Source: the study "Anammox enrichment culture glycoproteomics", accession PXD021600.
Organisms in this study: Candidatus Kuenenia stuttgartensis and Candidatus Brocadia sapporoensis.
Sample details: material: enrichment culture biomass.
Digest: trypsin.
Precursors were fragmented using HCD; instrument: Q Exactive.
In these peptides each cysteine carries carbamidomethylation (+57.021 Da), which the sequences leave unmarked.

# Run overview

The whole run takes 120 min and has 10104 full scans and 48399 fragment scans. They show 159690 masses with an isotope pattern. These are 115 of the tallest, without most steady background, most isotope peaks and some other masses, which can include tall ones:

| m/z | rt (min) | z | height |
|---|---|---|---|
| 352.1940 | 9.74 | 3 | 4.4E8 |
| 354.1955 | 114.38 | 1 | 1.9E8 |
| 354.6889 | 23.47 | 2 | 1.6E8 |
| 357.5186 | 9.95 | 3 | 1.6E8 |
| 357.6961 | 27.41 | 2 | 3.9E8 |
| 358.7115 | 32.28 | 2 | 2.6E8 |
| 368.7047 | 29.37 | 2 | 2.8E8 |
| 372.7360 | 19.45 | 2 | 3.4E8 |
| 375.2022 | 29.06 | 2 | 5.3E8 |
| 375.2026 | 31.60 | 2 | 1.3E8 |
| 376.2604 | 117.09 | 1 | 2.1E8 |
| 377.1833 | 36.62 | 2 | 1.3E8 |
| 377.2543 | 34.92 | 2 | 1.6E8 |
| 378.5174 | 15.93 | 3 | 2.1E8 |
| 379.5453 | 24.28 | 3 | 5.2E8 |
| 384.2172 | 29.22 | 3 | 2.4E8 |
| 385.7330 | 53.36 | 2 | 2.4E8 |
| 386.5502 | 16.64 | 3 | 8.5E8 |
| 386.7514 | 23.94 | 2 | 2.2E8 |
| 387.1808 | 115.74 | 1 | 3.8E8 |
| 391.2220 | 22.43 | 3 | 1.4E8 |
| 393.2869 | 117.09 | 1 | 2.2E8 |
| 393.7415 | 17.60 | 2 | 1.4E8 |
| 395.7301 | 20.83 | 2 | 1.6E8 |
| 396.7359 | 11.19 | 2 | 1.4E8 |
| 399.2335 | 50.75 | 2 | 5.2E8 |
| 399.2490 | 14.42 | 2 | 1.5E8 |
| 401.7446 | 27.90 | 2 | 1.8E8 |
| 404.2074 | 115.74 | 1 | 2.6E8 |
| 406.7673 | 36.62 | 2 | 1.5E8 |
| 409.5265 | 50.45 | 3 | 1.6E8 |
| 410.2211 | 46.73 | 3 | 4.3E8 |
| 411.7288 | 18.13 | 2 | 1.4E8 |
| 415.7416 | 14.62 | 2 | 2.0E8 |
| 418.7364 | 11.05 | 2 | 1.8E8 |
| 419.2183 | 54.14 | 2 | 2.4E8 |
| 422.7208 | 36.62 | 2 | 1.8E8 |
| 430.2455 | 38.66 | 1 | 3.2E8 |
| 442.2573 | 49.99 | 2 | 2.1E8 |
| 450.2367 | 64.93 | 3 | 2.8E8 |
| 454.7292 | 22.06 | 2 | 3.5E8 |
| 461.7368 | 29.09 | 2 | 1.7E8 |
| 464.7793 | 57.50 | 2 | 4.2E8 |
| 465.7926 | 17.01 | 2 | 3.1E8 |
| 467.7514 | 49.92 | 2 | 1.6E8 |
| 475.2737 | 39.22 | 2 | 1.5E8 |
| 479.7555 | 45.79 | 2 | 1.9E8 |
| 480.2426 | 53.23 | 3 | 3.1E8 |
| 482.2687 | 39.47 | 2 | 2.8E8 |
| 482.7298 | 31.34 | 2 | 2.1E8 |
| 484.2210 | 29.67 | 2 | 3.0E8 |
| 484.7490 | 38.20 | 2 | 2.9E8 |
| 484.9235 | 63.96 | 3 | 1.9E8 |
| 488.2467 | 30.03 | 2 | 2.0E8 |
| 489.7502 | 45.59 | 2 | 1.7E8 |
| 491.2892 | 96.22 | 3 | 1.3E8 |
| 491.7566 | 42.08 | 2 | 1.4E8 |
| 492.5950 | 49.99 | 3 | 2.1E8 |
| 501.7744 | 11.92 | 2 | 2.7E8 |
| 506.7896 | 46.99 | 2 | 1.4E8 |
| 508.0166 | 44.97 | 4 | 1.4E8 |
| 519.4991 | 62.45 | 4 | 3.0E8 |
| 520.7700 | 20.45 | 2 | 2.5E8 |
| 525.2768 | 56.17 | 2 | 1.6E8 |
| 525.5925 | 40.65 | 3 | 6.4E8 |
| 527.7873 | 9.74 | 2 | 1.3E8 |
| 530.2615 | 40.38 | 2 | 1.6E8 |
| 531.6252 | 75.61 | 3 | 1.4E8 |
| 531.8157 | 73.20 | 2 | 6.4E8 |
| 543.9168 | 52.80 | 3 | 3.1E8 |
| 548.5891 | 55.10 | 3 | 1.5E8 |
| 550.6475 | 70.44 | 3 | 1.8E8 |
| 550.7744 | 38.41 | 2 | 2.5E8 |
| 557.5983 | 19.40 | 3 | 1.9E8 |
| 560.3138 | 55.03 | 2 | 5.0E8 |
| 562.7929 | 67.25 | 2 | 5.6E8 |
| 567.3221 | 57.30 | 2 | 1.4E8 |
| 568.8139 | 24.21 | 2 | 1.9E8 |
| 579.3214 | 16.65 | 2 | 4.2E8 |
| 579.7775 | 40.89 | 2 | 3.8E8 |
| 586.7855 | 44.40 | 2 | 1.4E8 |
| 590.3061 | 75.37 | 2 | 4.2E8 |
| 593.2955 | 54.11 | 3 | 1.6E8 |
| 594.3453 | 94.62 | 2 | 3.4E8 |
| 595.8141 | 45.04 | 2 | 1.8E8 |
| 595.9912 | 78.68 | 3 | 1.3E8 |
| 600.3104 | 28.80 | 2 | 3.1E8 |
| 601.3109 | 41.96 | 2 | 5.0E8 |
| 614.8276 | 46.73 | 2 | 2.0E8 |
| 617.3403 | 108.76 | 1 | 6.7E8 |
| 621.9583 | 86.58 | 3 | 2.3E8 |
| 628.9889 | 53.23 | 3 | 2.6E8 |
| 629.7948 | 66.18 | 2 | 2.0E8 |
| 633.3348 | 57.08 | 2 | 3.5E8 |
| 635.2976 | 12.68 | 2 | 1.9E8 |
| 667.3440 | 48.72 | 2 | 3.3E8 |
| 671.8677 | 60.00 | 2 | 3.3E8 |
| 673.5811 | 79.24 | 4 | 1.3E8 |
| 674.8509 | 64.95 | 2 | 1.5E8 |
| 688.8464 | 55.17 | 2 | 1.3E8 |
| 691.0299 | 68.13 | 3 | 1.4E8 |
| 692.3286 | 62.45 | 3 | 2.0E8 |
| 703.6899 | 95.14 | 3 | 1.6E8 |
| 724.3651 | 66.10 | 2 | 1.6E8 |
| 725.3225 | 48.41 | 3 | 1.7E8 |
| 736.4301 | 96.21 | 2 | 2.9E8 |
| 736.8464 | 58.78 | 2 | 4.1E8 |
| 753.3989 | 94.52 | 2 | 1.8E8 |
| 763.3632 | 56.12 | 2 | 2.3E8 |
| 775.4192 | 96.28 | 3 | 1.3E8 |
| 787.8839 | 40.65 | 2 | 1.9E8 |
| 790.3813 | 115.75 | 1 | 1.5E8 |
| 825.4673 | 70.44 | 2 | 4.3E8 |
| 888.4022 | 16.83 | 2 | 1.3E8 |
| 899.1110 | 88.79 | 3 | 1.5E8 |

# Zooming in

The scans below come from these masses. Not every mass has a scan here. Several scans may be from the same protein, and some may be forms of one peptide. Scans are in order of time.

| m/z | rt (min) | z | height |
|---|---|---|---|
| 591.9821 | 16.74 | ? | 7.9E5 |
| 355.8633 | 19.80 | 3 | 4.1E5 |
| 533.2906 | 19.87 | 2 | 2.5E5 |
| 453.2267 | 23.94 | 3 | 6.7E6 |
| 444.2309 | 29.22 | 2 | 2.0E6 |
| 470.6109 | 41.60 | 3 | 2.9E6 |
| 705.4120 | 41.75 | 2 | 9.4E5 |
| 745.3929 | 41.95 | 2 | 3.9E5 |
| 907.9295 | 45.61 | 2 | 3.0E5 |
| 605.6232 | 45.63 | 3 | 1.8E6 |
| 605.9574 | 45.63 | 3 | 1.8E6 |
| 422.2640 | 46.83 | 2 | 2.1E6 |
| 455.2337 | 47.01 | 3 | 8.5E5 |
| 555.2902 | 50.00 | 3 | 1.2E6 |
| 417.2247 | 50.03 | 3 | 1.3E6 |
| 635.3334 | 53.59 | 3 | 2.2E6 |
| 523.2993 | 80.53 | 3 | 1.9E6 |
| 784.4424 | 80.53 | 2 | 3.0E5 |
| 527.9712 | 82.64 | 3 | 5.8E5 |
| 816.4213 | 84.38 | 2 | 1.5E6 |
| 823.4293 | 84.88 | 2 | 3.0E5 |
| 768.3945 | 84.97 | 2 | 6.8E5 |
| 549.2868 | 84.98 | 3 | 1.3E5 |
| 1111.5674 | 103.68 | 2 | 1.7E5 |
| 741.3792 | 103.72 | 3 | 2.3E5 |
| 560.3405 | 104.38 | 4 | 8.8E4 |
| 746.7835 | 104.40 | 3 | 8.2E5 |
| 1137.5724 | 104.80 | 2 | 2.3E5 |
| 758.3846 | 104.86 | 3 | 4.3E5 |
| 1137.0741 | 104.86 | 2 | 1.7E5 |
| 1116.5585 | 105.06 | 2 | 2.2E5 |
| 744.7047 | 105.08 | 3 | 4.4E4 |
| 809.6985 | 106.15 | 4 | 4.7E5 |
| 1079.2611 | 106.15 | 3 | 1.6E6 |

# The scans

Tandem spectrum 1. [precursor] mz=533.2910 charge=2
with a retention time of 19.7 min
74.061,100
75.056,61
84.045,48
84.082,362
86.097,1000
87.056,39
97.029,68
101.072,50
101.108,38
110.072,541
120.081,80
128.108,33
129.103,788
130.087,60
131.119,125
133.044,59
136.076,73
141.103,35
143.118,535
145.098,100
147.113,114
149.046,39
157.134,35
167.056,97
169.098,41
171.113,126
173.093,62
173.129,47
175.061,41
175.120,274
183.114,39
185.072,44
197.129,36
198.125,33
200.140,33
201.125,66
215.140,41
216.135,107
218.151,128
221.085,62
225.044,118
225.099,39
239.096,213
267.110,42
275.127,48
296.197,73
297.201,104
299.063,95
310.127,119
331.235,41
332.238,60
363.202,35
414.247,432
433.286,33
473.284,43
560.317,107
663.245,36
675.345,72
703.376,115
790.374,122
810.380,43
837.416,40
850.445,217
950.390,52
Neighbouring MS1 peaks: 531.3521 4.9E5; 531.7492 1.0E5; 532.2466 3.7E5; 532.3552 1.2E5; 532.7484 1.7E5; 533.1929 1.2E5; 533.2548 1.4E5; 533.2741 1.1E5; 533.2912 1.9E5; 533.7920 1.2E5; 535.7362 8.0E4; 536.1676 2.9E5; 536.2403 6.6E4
Matches: {"SKFGQITER": 0.90}
Protein: Multifunctional fusion protein (secF, A0A6G7GKN5, Kuenenia stuttgartiensis)
Ions assigned: 175.120: y1 | 703.376: y6 | 850.445: y7 | 216.135: b2 | 363.202: b3 | 198.125: b2-H2O | 74.061: T immonium | 84.045: E-H2O immonium | 84.082: K-NH3 immonium | 86.097: L/I immonium | 101.072: Q immonium | 101.108: K immonium | 120.081: F immonium
Likely co-fragmented peptide: ICDDSGQIR/2 at m/z 532.25, with 473.284: y4 | 560.317: y5 | 675.345: y6 | 790.374: y7

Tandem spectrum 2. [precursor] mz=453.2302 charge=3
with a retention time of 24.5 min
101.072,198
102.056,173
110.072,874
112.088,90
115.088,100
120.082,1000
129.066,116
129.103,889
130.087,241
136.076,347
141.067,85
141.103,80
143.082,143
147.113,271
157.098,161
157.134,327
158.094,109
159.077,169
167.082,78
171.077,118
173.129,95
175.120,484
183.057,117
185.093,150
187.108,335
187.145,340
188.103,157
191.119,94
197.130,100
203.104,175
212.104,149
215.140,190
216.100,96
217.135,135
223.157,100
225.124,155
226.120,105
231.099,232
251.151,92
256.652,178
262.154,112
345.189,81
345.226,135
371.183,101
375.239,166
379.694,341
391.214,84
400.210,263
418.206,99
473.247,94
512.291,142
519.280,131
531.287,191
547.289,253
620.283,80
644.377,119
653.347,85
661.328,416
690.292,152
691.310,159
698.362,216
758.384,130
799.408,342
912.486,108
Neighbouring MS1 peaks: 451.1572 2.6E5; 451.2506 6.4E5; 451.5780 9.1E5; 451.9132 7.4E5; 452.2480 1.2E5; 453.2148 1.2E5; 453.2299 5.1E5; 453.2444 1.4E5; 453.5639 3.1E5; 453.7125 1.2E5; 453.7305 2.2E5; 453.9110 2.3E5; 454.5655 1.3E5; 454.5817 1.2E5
Matches: {"NTTEITGEHLSR": 0.99}
Protein: Multifunctional fusion protein (secF, A0A6G7GKN5, Kuenenia stuttgartiensis)
Ions assigned: 175.120: y1 | 262.154: y2 | 375.239: y3 | 512.291: y4 | 256.652: y4^2 | 698.362: y6 | 799.408: y7 | 400.210: y7^2 | 912.486: y8 | 216.100: b2 | 158.094: y1-NH3 | 188.103: a2 | 102.056: E immonium | 110.072: H immonium | 112.088: R-NH3 immonium

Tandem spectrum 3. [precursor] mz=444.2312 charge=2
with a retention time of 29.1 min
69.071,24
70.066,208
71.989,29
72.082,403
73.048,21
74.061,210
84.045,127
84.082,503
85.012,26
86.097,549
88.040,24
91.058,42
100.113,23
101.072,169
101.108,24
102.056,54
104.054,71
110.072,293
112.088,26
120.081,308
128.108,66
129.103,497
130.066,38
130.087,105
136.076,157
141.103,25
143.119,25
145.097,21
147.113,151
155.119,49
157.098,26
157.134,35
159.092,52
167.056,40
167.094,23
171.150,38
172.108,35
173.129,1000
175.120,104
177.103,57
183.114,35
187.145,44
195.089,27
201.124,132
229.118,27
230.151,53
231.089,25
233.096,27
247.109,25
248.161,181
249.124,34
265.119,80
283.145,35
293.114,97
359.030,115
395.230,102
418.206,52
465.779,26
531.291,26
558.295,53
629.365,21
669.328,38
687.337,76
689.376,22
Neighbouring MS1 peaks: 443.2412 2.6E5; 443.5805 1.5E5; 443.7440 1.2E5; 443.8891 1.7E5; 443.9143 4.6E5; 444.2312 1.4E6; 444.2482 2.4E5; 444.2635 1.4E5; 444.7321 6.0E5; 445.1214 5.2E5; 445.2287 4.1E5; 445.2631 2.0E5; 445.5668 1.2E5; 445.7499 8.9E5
Matches: {"TVEYFTK": 0.99}
Protein: Multifunctional fusion protein (secF, A0A6G7GKN5, Kuenenia stuttgartiensis)
Ions assigned: 147.113: y1 | 248.161: y2 | 395.230: y3 | 558.295: y4 | 687.337: y5 | 201.124: b2 | 129.103: y1-H2O | 130.087: y1-NH3 | 230.151: y2-H2O | 669.328: y5-H2O | 183.114: b2-H2O | 74.061: a1 | 173.129: a2 | 229.118: VE internal | 249.124: FT internal | 265.119: EY-CO internal | 293.114: EY internal | 72.082: V immonium | 84.045: E-H2O immonium | 84.082: K-NH3 immonium | 101.108: K immonium | 102.056: E immonium | 120.081: F immonium | 136.076: Y immonium

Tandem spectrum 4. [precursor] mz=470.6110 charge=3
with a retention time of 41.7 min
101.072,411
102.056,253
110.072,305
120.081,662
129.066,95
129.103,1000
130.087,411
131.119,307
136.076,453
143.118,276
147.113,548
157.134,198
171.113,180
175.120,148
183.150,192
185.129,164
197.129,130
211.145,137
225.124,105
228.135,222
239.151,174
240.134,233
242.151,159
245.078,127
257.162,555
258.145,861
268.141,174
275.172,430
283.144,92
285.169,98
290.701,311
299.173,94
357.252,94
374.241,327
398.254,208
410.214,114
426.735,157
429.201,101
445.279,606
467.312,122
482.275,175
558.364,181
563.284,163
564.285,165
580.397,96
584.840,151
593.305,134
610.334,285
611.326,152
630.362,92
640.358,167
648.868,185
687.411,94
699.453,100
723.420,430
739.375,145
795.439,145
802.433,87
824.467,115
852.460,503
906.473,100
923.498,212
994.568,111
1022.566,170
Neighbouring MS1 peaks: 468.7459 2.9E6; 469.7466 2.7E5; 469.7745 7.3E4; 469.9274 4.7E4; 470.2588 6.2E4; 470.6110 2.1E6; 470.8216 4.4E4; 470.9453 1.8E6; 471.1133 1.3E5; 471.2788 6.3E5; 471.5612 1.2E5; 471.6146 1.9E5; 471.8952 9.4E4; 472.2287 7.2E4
Matches: {"LQRPIDELAVQK": 0.99}
Protein: Multifunctional fusion protein (secF, A0A6G7GKN5, Kuenenia stuttgartiensis)
Ions assigned: 147.113: y1 | 275.172: y2 | 374.241: y3 | 445.279: y4 | 558.364: y5 | 687.411: y6 | 802.433: y7 | 584.840: y10^2 | 648.868: y11^2 | 242.151: b2 | 398.254: b3 | 723.420: b6 | 852.460: b7 | 426.735: b7^2 | 129.103: y1-H2O | 130.087: y1-NH3 | 257.162: y2-H2O | 258.145: y2-NH3 | 994.568: y9-H2O | 640.358: y11-NH3^2 | 225.124: b2-NH3 | 239.151: b4-H2O^2 | 824.467: a7 | 299.173: AVQ internal | 429.201: DELA internal | 482.275: RPID internal | 101.072: Q immonium | 102.056: E immonium

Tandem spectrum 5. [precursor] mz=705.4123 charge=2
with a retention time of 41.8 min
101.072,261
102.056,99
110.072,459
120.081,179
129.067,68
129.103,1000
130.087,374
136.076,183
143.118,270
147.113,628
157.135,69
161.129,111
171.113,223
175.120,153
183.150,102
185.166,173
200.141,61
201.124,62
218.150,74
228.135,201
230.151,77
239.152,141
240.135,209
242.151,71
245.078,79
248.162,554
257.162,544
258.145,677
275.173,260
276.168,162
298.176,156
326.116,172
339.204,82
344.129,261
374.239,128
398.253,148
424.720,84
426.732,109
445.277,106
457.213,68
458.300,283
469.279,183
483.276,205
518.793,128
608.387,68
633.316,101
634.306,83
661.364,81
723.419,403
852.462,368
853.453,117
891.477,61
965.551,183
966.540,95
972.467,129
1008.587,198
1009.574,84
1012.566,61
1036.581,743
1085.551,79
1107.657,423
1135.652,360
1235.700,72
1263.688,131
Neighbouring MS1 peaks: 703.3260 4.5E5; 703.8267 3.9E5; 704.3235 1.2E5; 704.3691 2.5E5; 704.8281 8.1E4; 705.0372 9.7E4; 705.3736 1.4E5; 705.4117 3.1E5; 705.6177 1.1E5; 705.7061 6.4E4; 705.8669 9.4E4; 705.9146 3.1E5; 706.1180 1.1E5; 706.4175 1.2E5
Same neutral mass as scan 4, in a different charge state and at about the same time. Recurring here: that scan's b3, b6, b7, b7^2, y1, y2, y3 and y4.
Matches: {"LQRPIDELAVQK": 0.99}
Protein: Multifunctional fusion protein (secF, A0A6G7GKN5, Kuenenia stuttgartiensis)
Ions assigned: 147.113: y1 | 275.173: y2 | 374.239: y3 | 445.277: y4 | 1012.566: y9 | 242.151: b2 | 398.253: b3 | 608.387: b5 | 723.419: b6 | 852.462: b7 | 426.732: b7^2 | 965.551: b8 | 483.276: b8^2 | 1036.581: b9 | 518.793: b9^2 | 1135.652: b10 | 129.103: y1-H2O | 130.087: y1-NH3 | 257.162: y2-H2O | 258.145: y2-NH3 | 1008.587: a9 | 1107.657: a10 | 101.072: Q immonium | 102.056: E immonium

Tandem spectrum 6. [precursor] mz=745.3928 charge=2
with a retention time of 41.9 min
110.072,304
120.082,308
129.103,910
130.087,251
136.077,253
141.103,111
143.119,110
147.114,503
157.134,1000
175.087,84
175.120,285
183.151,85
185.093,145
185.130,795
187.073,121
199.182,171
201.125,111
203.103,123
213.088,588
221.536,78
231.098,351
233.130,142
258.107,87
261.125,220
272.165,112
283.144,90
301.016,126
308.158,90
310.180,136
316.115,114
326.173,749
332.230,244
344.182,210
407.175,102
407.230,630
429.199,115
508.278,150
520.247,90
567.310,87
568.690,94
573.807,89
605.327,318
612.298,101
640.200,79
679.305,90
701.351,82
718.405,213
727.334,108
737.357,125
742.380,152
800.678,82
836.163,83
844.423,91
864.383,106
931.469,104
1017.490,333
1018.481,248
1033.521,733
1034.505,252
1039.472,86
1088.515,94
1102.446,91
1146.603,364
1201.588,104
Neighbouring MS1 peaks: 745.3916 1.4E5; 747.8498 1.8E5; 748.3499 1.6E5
Matches: {"ETIIGEEIGTDGKK": 0.99}
Protein: Multifunctional fusion protein (secF, A0A6G7GKN5, Kuenenia stuttgartiensis)
Ions assigned: 147.114: y1 | 332.230: y3 | 605.327: y6 | 718.405: y7 | 1033.521: y10 | 1146.603: y11 | 573.807: y11^2 | 231.098: b2 | 344.182: b3 | 129.103: y1-H2O | 130.087: y1-NH3 | 213.088: b2-H2O | 326.173: b3-H2O | 203.103: a2 | 316.115: GEE internal | 429.199: IGEE internal

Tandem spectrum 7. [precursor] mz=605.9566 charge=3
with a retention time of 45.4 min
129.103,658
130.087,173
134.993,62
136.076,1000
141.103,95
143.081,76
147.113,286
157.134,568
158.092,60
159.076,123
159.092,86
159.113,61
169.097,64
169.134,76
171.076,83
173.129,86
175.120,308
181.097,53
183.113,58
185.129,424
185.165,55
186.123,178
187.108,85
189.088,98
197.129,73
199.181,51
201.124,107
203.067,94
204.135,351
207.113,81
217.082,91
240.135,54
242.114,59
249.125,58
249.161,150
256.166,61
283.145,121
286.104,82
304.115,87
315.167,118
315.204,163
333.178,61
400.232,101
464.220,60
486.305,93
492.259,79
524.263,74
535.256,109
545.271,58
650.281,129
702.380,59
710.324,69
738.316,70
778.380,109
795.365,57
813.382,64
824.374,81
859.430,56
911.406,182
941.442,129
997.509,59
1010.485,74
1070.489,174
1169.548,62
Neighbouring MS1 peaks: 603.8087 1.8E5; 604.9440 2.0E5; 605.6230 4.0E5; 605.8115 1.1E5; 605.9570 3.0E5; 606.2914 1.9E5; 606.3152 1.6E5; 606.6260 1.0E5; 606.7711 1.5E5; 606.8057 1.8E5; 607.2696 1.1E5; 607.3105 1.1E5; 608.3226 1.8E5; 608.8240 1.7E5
Matches: {"LAASTDSVEYKDAMEGK picked at isotope +1": 0.99}
Protein: Multifunctional fusion protein (secF, A0A6G7GKN5, Kuenenia stuttgartiensis)
Ions assigned: 147.113: y1 | 204.135: y2 | 333.178: y3 | 464.220: y4 | 535.256: y5 | 650.281: y6 | 778.380: y7 | 941.442: y8 | 1070.489: y9 | 1169.548: y10 | 185.129: b2 | 256.166: b3 | 129.103: y1-H2O | 130.087: y1-NH3 | 186.123: y2-H2O | 187.108: y2-NH3 | 315.167: y3-H2O | 157.134: a2 | 143.081: AA internal | 159.076: AS internal | 171.076: ST-H2O internal | 189.088: ST internal | 203.067: DS internal | 217.082: TD internal | 286.104: STD-H2O internal | 304.115: STD internal | 136.076: Y immonium

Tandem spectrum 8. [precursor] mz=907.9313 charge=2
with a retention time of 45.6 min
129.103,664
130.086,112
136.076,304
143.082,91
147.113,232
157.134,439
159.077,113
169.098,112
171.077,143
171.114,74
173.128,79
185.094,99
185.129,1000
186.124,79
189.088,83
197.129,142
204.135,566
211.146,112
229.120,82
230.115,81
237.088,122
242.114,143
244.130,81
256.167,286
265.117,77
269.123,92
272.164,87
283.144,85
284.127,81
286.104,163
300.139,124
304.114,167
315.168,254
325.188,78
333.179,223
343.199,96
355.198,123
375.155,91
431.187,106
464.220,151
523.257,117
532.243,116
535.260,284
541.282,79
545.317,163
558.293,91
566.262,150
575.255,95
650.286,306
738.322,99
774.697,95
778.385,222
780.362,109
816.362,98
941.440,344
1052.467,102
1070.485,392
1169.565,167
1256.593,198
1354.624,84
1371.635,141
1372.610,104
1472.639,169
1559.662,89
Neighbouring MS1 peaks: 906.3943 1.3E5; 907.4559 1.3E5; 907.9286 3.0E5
Matches: {"LAASTDSVEYKDAMEGK": 0.99}
Protein: Multifunctional fusion protein (secF, A0A6G7GKN5, Kuenenia stuttgartiensis)
Ions assigned: 147.113: y1 | 204.135: y2 | 333.179: y3 | 464.220: y4 | 535.260: y5 | 650.286: y6 | 778.385: y7 | 941.440: y8 | 1070.485: y9 | 1169.565: y10 | 1256.593: y11 | 1371.635: y12 | 1472.639: y13 | 780.362: y14^2 | 185.129: b2 | 256.167: b3 | 343.199: b4 | 129.103: y1-H2O | 130.086: y1-NH3 | 186.124: y2-H2O | 315.168: y3-H2O | 1052.467: y9-H2O | 325.188: b4-H2O | 157.134: a2 | 143.082: AA internal | 159.077: AS internal | 171.077: ST-H2O internal | 189.088: ST internal | 229.120: VE internal | 230.115: AAS internal | 244.130: KD internal | 286.104: STD-H2O internal | 304.114: STD internal | 375.155: ASTD internal | 136.076: Y immonium

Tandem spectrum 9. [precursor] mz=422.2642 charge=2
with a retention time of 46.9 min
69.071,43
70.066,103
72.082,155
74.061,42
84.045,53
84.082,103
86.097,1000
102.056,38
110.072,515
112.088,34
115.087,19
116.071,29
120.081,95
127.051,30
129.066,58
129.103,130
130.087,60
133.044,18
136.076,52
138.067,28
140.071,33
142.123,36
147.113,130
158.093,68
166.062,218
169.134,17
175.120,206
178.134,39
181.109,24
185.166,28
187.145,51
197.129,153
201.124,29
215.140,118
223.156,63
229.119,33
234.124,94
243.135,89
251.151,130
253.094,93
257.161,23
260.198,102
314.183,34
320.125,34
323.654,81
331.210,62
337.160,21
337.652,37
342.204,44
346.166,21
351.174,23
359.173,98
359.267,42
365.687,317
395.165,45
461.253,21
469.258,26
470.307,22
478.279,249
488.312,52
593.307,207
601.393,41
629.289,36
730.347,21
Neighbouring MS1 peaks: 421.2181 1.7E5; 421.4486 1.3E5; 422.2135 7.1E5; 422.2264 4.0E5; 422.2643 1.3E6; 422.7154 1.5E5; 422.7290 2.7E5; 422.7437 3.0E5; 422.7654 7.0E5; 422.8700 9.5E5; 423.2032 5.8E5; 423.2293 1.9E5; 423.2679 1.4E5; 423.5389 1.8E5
Matches: {"EIIEVLK": 0.65, "EILEVIK": 0.30}
Protein: Multifunctional fusion protein (secF, A0A6G7GKN5, Kuenenia stuttgartiensis)
Ions assigned (top candidate): 147.113: y1 | 260.198: y2 | 359.267: y3 | 488.312: y4 | 601.393: y5 | 243.135: b2 | 129.103: y1-H2O | 130.087: y1-NH3 | 102.056: a1 | 215.140: a2 | 342.204: IEV internal | 72.082: V immonium | 84.045: E-H2O immonium | 84.082: K-NH3 immonium | 86.097: L/I immonium

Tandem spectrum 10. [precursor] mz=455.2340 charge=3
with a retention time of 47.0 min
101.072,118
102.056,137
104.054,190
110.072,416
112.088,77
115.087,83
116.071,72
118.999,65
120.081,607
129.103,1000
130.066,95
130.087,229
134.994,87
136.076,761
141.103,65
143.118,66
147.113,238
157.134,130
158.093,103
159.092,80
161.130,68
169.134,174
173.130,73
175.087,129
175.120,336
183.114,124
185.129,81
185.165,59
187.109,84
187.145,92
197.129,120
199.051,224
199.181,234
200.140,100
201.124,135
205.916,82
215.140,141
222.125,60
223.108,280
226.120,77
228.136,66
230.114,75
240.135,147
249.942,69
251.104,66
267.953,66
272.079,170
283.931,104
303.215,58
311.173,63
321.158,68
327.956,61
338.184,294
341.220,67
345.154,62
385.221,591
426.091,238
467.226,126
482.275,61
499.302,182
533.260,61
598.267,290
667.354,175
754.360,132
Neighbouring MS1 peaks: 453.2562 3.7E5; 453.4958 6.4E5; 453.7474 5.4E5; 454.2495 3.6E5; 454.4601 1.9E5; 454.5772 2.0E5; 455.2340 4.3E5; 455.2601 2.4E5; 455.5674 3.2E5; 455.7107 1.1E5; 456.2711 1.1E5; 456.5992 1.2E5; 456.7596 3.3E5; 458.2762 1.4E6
Matches: {"RIDPQGVMEYR": 0.99}
Protein: Multifunctional fusion protein (secF, A0A6G7GKN5, Kuenenia stuttgartiensis)
Ions assigned: 175.120: y1 | 338.184: y2 | 467.226: y3 | 598.267: y4 | 754.360: y6 | 385.221: b3 | 482.275: b4 | 667.354: b6 | 158.093: y1-NH3 | 321.158: y2-NH3 | 101.072: Q immonium | 102.056: E immonium | 104.054: M immonium | 112.088: R-NH3 immonium | 136.076: Y immonium

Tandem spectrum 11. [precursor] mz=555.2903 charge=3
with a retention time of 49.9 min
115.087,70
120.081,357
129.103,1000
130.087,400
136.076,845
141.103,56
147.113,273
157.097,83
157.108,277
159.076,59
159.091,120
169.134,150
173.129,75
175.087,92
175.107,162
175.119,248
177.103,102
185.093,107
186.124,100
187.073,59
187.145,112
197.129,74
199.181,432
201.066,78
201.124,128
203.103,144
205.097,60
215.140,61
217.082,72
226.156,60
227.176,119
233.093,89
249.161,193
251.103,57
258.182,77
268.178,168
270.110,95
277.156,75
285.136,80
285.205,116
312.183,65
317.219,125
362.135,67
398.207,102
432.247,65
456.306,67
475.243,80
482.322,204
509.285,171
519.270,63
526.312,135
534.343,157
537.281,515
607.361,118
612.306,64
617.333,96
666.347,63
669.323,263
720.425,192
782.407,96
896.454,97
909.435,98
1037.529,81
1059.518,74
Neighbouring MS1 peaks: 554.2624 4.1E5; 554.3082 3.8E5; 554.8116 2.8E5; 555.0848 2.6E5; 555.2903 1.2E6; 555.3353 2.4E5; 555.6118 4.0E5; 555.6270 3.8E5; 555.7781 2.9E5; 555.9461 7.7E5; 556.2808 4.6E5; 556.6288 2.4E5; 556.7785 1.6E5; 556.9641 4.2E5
Matches: {"KGEEGEEGKWFLVR": 0.60, "something else": 0.40}
Protein: Multifunctional fusion protein (secF, A0A6G7GKN5, Kuenenia stuttgartiensis), if the peptide is right
Ions assigned: 175.119: y1 | 534.343: y4 | 720.425: y5 | 186.124: b2 | 157.108: y1-H2O | 509.285: y8-NH3^2 | 666.347: y11-H2O^2 | 120.081: F immonium | 159.091: W immonium
Likely co-fragmented peptide: LLYSEYNIGHYHR/3 at m/z 555.61, with 227.176: b2 | 475.243: y3 | 669.323: y5 | 782.407: y6 | 896.454: y7 | 1059.518: y8

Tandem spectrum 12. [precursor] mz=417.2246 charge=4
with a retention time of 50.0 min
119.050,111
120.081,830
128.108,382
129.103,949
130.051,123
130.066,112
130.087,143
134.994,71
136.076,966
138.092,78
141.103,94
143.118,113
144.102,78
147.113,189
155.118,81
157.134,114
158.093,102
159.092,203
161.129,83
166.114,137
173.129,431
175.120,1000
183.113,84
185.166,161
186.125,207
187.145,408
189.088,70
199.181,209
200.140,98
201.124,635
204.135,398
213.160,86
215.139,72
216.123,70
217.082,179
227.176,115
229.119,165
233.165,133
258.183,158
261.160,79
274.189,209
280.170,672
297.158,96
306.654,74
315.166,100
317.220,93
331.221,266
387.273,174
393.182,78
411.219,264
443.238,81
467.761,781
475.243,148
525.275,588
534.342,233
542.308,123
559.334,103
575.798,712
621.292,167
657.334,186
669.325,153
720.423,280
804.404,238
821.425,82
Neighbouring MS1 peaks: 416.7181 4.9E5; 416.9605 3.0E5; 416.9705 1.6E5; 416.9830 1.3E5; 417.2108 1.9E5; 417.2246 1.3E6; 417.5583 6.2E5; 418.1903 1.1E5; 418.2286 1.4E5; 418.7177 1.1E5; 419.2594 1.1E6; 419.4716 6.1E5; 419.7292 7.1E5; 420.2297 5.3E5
Matches: {"KGEEGEEGKWFLVR picked at isotope +2": 0.90}
Protein: Multifunctional fusion protein (secF, A0A6G7GKN5, Kuenenia stuttgartiensis)
Ions assigned: 175.120: y1 | 274.189: y2 | 387.273: y3 | 534.342: y4 | 720.423: y5 | 186.125: b2 | 315.166: b3 | 158.093: y1-NH3 | 297.158: b3-H2O | 120.081: F immonium | 159.092: W immonium

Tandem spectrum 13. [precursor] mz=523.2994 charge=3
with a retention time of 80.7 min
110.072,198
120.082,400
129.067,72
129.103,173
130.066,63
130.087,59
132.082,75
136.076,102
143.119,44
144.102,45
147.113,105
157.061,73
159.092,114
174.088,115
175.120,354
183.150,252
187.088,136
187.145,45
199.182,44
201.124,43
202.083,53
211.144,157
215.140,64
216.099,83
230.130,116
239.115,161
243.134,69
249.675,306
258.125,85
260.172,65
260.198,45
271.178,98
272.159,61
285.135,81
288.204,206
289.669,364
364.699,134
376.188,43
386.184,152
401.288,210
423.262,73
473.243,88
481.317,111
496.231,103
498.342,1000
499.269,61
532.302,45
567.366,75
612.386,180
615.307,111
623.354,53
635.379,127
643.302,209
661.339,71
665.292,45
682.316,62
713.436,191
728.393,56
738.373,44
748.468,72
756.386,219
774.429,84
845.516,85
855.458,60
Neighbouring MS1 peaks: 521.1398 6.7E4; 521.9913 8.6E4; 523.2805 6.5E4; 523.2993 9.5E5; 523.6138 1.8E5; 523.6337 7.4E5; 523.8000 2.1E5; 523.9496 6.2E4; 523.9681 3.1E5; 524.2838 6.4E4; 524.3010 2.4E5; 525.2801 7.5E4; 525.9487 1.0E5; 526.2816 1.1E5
Matches: {"AWTHFLVTNPIIR": 0.99}
Protein: Multifunctional fusion protein (secF, A0A6G7GKN5, Kuenenia stuttgartiensis)
Ions assigned: 175.120: y1 | 288.204: y2 | 401.288: y3 | 498.342: y4 | 249.675: y4^2 | 612.386: y5 | 713.436: y6 | 258.125: b2 | 496.231: b4 | 643.302: b5 | 756.386: b6 | 855.458: b7 | 271.178: y2-NH3 | 481.317: y4-NH3 | 738.373: b6-H2O | 230.130: a2 | 615.307: a5 | 728.393: a6 | 183.150: PI-CO internal | 201.124: VT internal | 211.144: PI internal | 216.099: TN internal | 239.115: TH internal | 285.135: HF internal | 386.184: THF internal | 499.269: THFL internal | 110.072: H immonium | 120.082: F immonium | 159.092: W immonium

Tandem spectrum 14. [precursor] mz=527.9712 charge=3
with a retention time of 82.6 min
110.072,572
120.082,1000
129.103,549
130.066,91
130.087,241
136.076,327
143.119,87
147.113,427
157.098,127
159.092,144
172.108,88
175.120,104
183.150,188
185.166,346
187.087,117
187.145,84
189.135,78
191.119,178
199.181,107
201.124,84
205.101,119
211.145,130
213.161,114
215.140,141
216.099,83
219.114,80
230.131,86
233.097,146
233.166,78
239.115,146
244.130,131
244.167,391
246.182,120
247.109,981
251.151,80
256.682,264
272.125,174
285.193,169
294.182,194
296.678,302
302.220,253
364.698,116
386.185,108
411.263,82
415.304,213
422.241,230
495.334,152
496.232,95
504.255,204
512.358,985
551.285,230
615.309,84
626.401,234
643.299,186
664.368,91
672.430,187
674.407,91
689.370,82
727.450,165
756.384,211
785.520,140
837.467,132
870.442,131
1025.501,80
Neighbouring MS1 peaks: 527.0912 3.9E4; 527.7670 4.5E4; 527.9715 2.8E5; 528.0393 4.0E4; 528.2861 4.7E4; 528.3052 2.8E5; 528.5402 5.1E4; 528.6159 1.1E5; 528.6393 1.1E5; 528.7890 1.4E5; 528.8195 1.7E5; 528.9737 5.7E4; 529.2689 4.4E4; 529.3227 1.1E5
Compared with scan 13, this peptide measures about 14.02 Da heavier. Recurring here: that scan's b4, b5 and b6. Shifted by that mass, divided by the ion's charge: that scan's y1 to 189.135, y2 to 302.220, y3 to 415.304, y4 to 512.358, y4^2 to 256.682.
Matches: {"AWTHFLVTNPIIR(me)": 0.90}
Protein: Multifunctional fusion protein (secF, A0A6G7GKN5, Kuenenia stuttgartiensis)
Ions assigned: 189.135: y1 | 302.220: y2 | 415.304: y3 | 512.358: y4 | 256.682: y4^2 | 626.401: y5 | 727.450: y6 | 496.232: b4 | 643.299: b5 | 756.384: b6 | 172.108: y1-NH3 | 285.193: y2-NH3 | 495.334: y4-NH3 | 230.131: a2 | 615.309: a5 | 386.185: THF internal | 110.072: H immonium | 120.082: F immonium | 159.092: W immonium

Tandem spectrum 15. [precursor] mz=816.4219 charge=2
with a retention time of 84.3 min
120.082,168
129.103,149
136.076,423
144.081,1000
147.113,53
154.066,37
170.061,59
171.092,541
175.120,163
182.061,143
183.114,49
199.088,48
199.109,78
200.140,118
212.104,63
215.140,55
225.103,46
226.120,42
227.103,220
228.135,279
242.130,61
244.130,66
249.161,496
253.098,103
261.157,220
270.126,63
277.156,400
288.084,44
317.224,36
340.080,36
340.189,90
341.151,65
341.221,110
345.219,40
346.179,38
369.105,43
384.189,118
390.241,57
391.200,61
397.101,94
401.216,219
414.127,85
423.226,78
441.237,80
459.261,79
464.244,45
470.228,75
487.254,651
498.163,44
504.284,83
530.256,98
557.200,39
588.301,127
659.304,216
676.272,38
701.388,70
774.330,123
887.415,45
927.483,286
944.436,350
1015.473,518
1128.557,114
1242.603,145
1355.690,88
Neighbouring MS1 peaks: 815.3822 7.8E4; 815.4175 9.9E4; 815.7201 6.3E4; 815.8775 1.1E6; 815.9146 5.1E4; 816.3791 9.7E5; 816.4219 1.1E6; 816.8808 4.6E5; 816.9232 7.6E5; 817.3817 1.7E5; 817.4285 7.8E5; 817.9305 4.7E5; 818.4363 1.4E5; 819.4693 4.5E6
Matches: {"YLLNIAGIDEEPER": 0.99}
Protein: Multifunctional fusion protein (secF, A0A6G7GKN5, Kuenenia stuttgartiensis)
Ions assigned: 175.120: y1 | 401.216: y3 | 530.256: y4 | 659.304: y5 | 774.330: y6 | 887.415: y7 | 944.436: y8 | 1015.473: y9 | 1128.557: y10 | 1242.603: y11 | 1355.690: y12 | 277.156: b2 | 390.241: b3 | 504.284: b4 | 384.189: y3-NH3 | 487.254: b4-NH3 | 249.161: a2 | 199.109: EP-CO internal | 200.140: LN-CO internal | 227.103: EP internal | 228.135: LN internal | 341.221: LLN internal | 136.076: Y immonium

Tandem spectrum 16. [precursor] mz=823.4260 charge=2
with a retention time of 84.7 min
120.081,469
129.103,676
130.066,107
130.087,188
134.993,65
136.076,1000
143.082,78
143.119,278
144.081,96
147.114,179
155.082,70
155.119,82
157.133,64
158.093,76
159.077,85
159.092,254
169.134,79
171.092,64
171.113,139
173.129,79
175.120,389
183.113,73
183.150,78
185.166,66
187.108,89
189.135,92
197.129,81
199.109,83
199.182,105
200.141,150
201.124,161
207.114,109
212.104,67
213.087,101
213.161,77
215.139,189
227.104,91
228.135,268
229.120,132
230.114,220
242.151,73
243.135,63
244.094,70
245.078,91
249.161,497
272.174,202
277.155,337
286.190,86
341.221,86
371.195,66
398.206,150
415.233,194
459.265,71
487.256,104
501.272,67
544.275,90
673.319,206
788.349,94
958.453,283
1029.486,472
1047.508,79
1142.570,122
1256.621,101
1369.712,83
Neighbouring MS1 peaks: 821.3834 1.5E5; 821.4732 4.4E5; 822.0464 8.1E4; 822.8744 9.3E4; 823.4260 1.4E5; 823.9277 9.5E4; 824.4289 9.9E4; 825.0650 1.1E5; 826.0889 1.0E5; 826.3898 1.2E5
Against scan 15, this peptide measures about 14.01 Da heavier. Shared peaks include scan 15's b2 and y1. Moved by the same mass: that scan's y3 to 415.233, y4 to 544.275, y5 to 673.319, y6 to 788.349, y8 to 958.453.
Matches: {"YLLNIAGIDEEPE(me)R": 0.85, "something else": 0.15}
Protein: Multifunctional fusion protein (secF, A0A6G7GKN5, Kuenenia stuttgartiensis)
Ions assigned: 175.120: y1 | 415.233: y3 | 544.275: y4 | 673.319: y5 | 788.349: y6 | 958.453: y8 | 1029.486: y9 | 1142.570: y10 | 1256.621: y11 | 1369.712: y12 | 277.155: b2 | 158.093: y1-NH3 | 398.206: y3-NH3 | 487.256: b4-NH3 | 249.161: a2 | 143.119: GI-CO internal | 171.113: GI internal | 199.109: EP-CO internal | 200.141: LN-CO internal | 201.124: ID-CO internal | 227.104: EP internal | 228.135: LN internal | 229.120: ID internal | 242.151: IAG internal | 245.078: DE internal | 341.221: LLN internal | 136.076: Y immonium

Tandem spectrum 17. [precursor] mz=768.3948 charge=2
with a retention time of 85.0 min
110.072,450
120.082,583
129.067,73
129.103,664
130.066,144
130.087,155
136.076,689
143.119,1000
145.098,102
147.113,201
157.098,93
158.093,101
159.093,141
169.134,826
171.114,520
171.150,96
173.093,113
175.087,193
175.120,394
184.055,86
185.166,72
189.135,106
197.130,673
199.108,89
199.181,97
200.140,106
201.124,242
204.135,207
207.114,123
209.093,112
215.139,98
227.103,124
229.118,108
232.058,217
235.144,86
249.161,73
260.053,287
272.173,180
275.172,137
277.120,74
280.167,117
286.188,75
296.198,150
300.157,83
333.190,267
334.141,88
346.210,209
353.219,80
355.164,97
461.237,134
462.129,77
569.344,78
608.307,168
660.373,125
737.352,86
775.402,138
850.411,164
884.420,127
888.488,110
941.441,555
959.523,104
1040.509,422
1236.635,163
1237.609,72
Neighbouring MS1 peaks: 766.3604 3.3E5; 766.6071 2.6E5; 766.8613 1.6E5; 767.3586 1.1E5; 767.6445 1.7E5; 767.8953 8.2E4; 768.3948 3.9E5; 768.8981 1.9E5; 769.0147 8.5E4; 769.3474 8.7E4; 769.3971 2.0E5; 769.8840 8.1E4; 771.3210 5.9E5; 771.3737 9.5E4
Matches: {"GIEPVVGFEFDAAGK": 0.99}
Protein: Multifunctional fusion protein (secF, A0A6G7GKN5, Kuenenia stuttgartiensis)
Ions assigned: 147.113: y1 | 204.135: y2 | 275.172: y3 | 346.210: y4 | 461.237: y5 | 608.307: y6 | 737.352: y7 | 884.420: y8 | 941.441: y9 | 1040.509: y10 | 1236.635: y12 | 171.114: b2 | 300.157: b3 | 129.103: y1-H2O | 130.087: y1-NH3 | 143.119: a2 | 296.198: PVV internal | 334.141: GFE internal | 353.219: PVVG internal | 120.082: F immonium

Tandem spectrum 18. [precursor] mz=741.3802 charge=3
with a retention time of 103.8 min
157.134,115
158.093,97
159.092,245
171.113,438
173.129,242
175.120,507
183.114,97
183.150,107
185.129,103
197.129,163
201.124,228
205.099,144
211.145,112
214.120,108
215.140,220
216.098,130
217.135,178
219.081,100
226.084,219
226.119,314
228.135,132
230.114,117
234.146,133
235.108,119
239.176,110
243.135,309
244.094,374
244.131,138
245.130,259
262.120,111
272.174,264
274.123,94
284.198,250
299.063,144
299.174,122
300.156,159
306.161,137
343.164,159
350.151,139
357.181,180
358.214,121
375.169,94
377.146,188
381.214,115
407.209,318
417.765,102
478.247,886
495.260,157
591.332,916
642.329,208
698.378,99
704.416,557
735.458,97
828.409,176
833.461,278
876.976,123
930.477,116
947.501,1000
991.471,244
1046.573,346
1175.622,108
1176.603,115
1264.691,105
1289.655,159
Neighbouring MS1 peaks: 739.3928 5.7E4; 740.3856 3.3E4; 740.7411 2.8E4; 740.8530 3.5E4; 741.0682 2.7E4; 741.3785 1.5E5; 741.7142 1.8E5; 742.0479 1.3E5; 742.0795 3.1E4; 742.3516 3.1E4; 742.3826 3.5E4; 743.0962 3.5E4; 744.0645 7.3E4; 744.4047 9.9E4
Matches: {"GIIEGSFTQNEVNELIATMR": 0.99}
Protein: Multifunctional fusion protein (secF, A0A6G7GKN5, Kuenenia stuttgartiensis)
Ions assigned: 175.120: y1 | 306.161: y2 | 407.209: y3 | 478.247: y4 | 591.332: y5 | 704.416: y6 | 833.461: y7 | 947.501: y8 | 1046.573: y9 | 1175.622: y10 | 1289.655: y11 | 171.113: b2 | 284.198: b3 | 158.093: y1-NH3 | 930.477: y8-NH3 | 157.134: IA-CO internal | 185.129: IA internal | 214.120: VN internal | 215.140: IE-CO internal | 216.098: NE-CO internal | 226.084: NE-H2O internal | 230.114: TQ internal | 235.108: SF internal | 243.135: IE internal | 244.094: NE internal | 300.156: IEG internal | 343.164: NEV internal | 357.181: NEL internal
Likely co-fragmented peptide: GDFGIYWFNFSK/2 at m/z 740.85, with 234.146: y2 | 377.146: b4 | 381.214: y3 | 495.260: y4 | 642.329: y5 | 828.409: y6 | 991.471: y7

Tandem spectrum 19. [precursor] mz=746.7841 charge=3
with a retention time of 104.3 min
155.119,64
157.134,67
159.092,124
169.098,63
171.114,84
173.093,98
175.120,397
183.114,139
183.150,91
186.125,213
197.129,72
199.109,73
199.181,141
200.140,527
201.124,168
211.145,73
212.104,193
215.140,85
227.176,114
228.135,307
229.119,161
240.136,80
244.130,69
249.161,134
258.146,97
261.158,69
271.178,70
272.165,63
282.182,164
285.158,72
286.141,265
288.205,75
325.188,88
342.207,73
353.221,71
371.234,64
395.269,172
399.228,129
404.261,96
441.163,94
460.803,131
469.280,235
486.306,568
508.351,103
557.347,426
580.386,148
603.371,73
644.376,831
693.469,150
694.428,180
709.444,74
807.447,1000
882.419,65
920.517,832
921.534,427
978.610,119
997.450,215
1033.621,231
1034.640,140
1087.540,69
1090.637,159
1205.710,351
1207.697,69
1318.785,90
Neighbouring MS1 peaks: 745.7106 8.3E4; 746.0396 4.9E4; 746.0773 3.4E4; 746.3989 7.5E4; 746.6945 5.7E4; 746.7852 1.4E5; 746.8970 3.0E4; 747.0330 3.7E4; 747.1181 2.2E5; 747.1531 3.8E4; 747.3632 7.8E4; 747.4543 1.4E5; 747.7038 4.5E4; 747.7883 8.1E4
Matches: {"NIGKPLAIILDGILYSAPTIR": 0.99}
Protein: Multifunctional fusion protein (secF, A0A6G7GKN5, Kuenenia stuttgartiensis)
Ions assigned: 175.120: y1 | 288.205: y2 | 486.306: y4 | 557.347: y5 | 644.376: y6 | 807.447: y7 | 920.517: y8 | 1033.621: y9 | 1090.637: y10 | 228.135: b2 | 285.158: b3 | 694.428: b7 | 404.261: b8^2 | 460.803: b9^2 | 603.371: b12^2 | 271.178: y2-NH3 | 186.125: y3-H2O^2 | 469.280: y4-NH3 | 200.140: a2 | 169.098: AP internal | 171.114: IG internal | 183.150: PL-CO internal | 197.129: TI-H2O internal | 199.109: PT internal | 199.181: II-CO internal | 201.124: LD-CO internal | 211.145: PL internal | 215.140: TI internal | 227.176: II internal | 229.119: LD internal | 282.182: PLA internal | 286.141: LDG internal | 342.207: ILD internal | 395.269: PLAI internal | 399.228: ILDG internal | 508.351: PLAII internal

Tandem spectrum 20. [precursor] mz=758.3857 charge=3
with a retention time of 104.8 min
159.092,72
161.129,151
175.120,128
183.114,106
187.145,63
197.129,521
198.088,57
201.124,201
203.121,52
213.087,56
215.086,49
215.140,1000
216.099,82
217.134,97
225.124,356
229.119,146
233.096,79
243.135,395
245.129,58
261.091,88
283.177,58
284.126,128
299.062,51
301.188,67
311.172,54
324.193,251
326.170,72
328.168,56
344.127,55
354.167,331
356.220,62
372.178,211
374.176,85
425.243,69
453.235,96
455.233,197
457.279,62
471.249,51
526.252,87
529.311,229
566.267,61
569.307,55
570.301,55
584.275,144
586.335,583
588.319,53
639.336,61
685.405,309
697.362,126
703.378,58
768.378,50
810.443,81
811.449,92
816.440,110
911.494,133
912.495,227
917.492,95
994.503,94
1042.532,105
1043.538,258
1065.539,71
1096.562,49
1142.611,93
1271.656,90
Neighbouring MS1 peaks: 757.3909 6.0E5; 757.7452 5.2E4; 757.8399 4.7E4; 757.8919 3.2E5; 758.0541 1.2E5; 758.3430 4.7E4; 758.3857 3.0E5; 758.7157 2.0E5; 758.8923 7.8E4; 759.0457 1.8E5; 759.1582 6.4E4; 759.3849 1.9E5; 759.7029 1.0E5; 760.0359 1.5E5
Matches: {"AGSLPADLELEMETMVGPSLGR": 0.90}
Protein: Multifunctional fusion protein (secF, A0A6G7GKN5, Kuenenia stuttgartiensis)
Ions assigned: 175.120: y1 | 529.311: y5 | 586.335: y6 | 685.405: y7 | 816.440: y8 | 917.492: y9 | 216.099: b3 | 1096.562: b11 | 569.307: y6-NH3 | 198.088: b3-H2O | 311.172: b4-H2O

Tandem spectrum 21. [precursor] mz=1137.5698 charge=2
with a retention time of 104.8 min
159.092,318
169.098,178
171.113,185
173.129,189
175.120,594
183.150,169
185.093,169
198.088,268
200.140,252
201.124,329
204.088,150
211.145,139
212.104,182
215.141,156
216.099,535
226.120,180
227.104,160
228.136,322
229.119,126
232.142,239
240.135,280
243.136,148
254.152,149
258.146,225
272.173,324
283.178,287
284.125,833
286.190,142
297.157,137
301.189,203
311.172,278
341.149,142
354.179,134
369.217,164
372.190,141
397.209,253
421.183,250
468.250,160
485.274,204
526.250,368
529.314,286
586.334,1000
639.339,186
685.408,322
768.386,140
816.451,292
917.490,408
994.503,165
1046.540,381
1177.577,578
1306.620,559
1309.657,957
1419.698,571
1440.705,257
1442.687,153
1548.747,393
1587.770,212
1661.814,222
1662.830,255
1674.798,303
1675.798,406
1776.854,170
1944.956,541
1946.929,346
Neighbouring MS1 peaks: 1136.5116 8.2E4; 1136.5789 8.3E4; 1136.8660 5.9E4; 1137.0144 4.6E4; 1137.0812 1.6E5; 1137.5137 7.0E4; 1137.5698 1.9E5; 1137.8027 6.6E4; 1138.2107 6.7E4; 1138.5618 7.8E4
Matches: {"AGSLPADLELEMETMVGPSLGR picked at isotope +1": 0.99}
Protein: Multifunctional fusion protein (secF, A0A6G7GKN5, Kuenenia stuttgartiensis)
Ions assigned: 175.120: y1 | 232.142: y2 | 529.314: y5 | 586.334: y6 | 685.408: y7 | 816.451: y8 | 917.490: y9 | 1046.540: y10 | 1177.577: y11 | 1306.620: y12 | 1419.698: y13 | 1548.747: y14 | 1661.814: y15 | 1776.854: y16 | 1944.956: y18 | 216.099: b3 | 198.088: b3-H2O | 311.172: b4-H2O | 169.098: PA internal | 171.113: LG internal | 173.129: SL-CO internal | 183.150: LP-CO internal | 185.093: PS internal | 201.124: SL internal | 211.145: LP internal | 215.141: LE-CO internal | 229.119: DL internal | 240.135: GSL-H2O internal | 243.136: LE internal | 254.152: VGP internal | 258.146: GSL internal | 284.125: PAD internal | 369.217: SLPA internal | 397.209: LPAD internal | 526.250: PADLE internal | 639.339: PADLEL internal | 1662.830: y15 13C

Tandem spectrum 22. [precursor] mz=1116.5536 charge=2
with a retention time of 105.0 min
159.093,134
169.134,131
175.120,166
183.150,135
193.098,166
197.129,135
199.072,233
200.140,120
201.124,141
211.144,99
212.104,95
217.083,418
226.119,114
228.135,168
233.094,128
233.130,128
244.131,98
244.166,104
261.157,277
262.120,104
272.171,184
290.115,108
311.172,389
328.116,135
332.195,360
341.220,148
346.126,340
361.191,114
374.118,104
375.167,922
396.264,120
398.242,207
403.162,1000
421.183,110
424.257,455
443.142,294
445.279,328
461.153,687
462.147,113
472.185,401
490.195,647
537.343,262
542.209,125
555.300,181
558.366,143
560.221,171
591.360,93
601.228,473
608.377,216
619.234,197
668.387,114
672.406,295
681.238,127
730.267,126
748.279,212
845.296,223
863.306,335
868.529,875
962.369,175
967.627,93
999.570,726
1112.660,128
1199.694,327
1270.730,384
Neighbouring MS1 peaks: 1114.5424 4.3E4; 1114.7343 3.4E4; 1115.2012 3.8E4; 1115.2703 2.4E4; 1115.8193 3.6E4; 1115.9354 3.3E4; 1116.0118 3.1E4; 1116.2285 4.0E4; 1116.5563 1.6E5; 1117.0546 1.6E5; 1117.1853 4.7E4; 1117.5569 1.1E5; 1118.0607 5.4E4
Matches: {"(pyro)-QAGYSEEDVASIMPVNLLANK": 0.99}
Protein: Multifunctional fusion protein (secF, A0A6G7GKN5, Kuenenia stuttgartiensis)
Ions assigned: 261.157: y2 | 332.195: y3 | 445.279: y4 | 558.366: y5 | 672.406: y6 | 868.529: y8 | 999.570: y9 | 1112.660: y10 | 1199.694: y11 | 1270.730: y12 | 403.162: b4 | 490.195: b5 | 619.234: b6 | 748.279: b7 | 863.306: b8 | 962.369: b9 | 244.131: y2-NH3 | 472.185: b5-H2O | 601.228: b6-H2O | 730.267: b7-H2O | 845.296: b8-H2O | 212.104: a3 | 375.167: a4 | 169.134: PV-CO internal | 197.129: PV internal | 199.072: SE-H2O internal | 200.140: NL-CO internal | 201.124: SI internal | 217.083: SE internal | 228.135: NL internal | 311.172: PVN internal | 328.116: SEE-H2O internal | 341.220: NLL internal | 346.126: SEE internal | 374.118: EED internal | 424.257: PVNL internal | 461.153: SEED internal | 537.343: PVNLL internal | 608.377: PVNLLA internal

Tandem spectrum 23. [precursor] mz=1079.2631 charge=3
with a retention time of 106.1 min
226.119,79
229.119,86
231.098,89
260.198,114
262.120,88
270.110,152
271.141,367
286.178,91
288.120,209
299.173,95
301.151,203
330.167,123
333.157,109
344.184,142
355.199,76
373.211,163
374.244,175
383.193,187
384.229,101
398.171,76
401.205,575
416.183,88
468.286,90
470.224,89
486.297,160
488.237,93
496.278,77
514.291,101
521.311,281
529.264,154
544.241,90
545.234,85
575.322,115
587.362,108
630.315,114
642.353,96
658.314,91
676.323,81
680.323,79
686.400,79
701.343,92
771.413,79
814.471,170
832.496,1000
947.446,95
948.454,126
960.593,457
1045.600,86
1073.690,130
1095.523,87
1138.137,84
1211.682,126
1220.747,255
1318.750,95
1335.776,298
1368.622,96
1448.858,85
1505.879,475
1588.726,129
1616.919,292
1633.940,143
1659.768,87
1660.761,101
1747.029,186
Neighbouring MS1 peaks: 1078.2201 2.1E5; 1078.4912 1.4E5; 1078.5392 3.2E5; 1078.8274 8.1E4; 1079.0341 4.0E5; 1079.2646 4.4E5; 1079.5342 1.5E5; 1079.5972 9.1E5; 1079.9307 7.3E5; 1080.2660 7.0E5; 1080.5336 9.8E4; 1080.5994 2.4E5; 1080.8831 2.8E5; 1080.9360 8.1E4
Matches: {"IATDISNVFGQTELLQGIDFIKPTIFNLK": 0.99}
Protein: Multifunctional fusion protein (secF, A0A6G7GKN5, Kuenenia stuttgartiensis)
Ions assigned: 260.198: y2 | 374.244: y3 | 521.311: y4 | 832.496: y7 | 960.593: y8 | 1220.747: y10 | 1335.776: y11 | 1448.858: y12 | 1505.879: y13 | 1633.940: y14 | 1747.029: y15 | 1045.600: y18^2 | 1138.137: y20^2 | 1211.682: y21^2 | 286.178: b3 | 401.205: b4 | 514.291: b5 | 1318.750: y11-NH3 | 1616.919: y14-NH3 | 383.193: b4-H2O | 496.278: b5-H2O | 373.211: a4 | 486.297: a5 | 229.119: DI internal | 231.098: TE internal | 262.120: FN internal | 270.110: ATD-H2O internal | 288.120: ATD internal | 299.173: LQG internal | 301.151: SNV internal | 330.167: TDI internal | 333.157: FGQ internal | 344.184: TEL internal | 416.183: GQTE internal

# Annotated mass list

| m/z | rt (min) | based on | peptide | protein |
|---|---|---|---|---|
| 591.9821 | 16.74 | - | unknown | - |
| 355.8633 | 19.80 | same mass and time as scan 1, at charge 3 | SKFGQITER | secF |
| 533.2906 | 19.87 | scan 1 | SKFGQITER | secF |
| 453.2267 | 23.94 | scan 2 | NTTEITGEHLSR | secF |
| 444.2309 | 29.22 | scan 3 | TVEYFTK | secF |
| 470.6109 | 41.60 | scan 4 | LQRPIDELAVQK | secF |
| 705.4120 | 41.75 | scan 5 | LQRPIDELAVQK | secF |
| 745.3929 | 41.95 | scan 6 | ETIIGEEIGTDGKK | secF |
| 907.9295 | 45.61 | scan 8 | LAASTDSVEYKDAMEGK | secF |
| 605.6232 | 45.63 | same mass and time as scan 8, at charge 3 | LAASTDSVEYKDAMEGK | secF |
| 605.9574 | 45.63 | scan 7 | LAASTDSVEYKDAMEGK picked at isotope +1 | secF |
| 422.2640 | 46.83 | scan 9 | EIIEVLK (I or L uncertain) | secF |
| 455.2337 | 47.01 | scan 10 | RIDPQGVMEYR | secF |
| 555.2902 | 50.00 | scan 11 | KGEEGEEGKWFLVR (uncertain) | secF, if the peptide is right |
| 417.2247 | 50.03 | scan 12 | KGEEGEEGKWFLVR picked at isotope +2 | secF |
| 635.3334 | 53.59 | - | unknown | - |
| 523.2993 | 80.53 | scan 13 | AWTHFLVTNPIIR | secF |
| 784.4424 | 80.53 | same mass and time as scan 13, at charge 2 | AWTHFLVTNPIIR | secF |
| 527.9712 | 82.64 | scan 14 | AWTHFLVTNPIIR(me) | secF |
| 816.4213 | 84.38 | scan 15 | YLLNIAGIDEEPER | secF |
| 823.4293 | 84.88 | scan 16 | YLLNIAGIDEEPE(me)R | secF |
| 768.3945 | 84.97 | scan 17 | GIEPVVGFEFDAAGK | secF |
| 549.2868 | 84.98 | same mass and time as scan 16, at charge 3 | YLLNIAGIDEEPE(me)R | secF |
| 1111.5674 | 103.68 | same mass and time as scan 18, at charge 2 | GIIEGSFTQNEVNELIATMR | secF |
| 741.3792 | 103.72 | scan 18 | GIIEGSFTQNEVNELIATMR | secF |
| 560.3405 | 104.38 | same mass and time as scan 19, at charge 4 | NIGKPLAIILDGILYSAPTIR | secF |
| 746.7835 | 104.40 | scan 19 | NIGKPLAIILDGILYSAPTIR | secF |
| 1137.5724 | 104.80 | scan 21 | AGSLPADLELEMETMVGPSLGR picked at isotope +1 | secF |
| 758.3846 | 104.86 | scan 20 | AGSLPADLELEMETMVGPSLGR | secF |
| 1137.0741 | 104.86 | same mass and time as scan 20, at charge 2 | AGSLPADLELEMETMVGPSLGR | secF |
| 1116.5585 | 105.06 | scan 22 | (pyro)-QAGYSEEDVASIMPVNLLANK | secF |
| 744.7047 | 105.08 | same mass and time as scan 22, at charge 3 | (pyro)-QAGYSEEDVASIMPVNLLANK | secF |
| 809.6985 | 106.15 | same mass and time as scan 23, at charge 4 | IATDISNVFGQTELLQGIDFIKPTIFNLK | secF |
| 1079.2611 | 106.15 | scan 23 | IATDISNVFGQTELLQGIDFIKPTIFNLK | secF |

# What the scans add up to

- Scans 1, 2, 3, 4, 5, 6, 7, 8, 9, 10, 12, 13, 14, 15, 16, 17, 18, 19, 20, 21, 22 and 23: 17 peptides of Multifunctional fusion protein (secF, A0A6G7GKN5, Kuenenia stuttgartiensis). These scans cover residues 52-78, 83-89, 122-128, 130-140, 178-194, 208-233, 240-284, 291-332, 612-652 and 656-690 of its 1158 residues. Scan 11 may belong here too.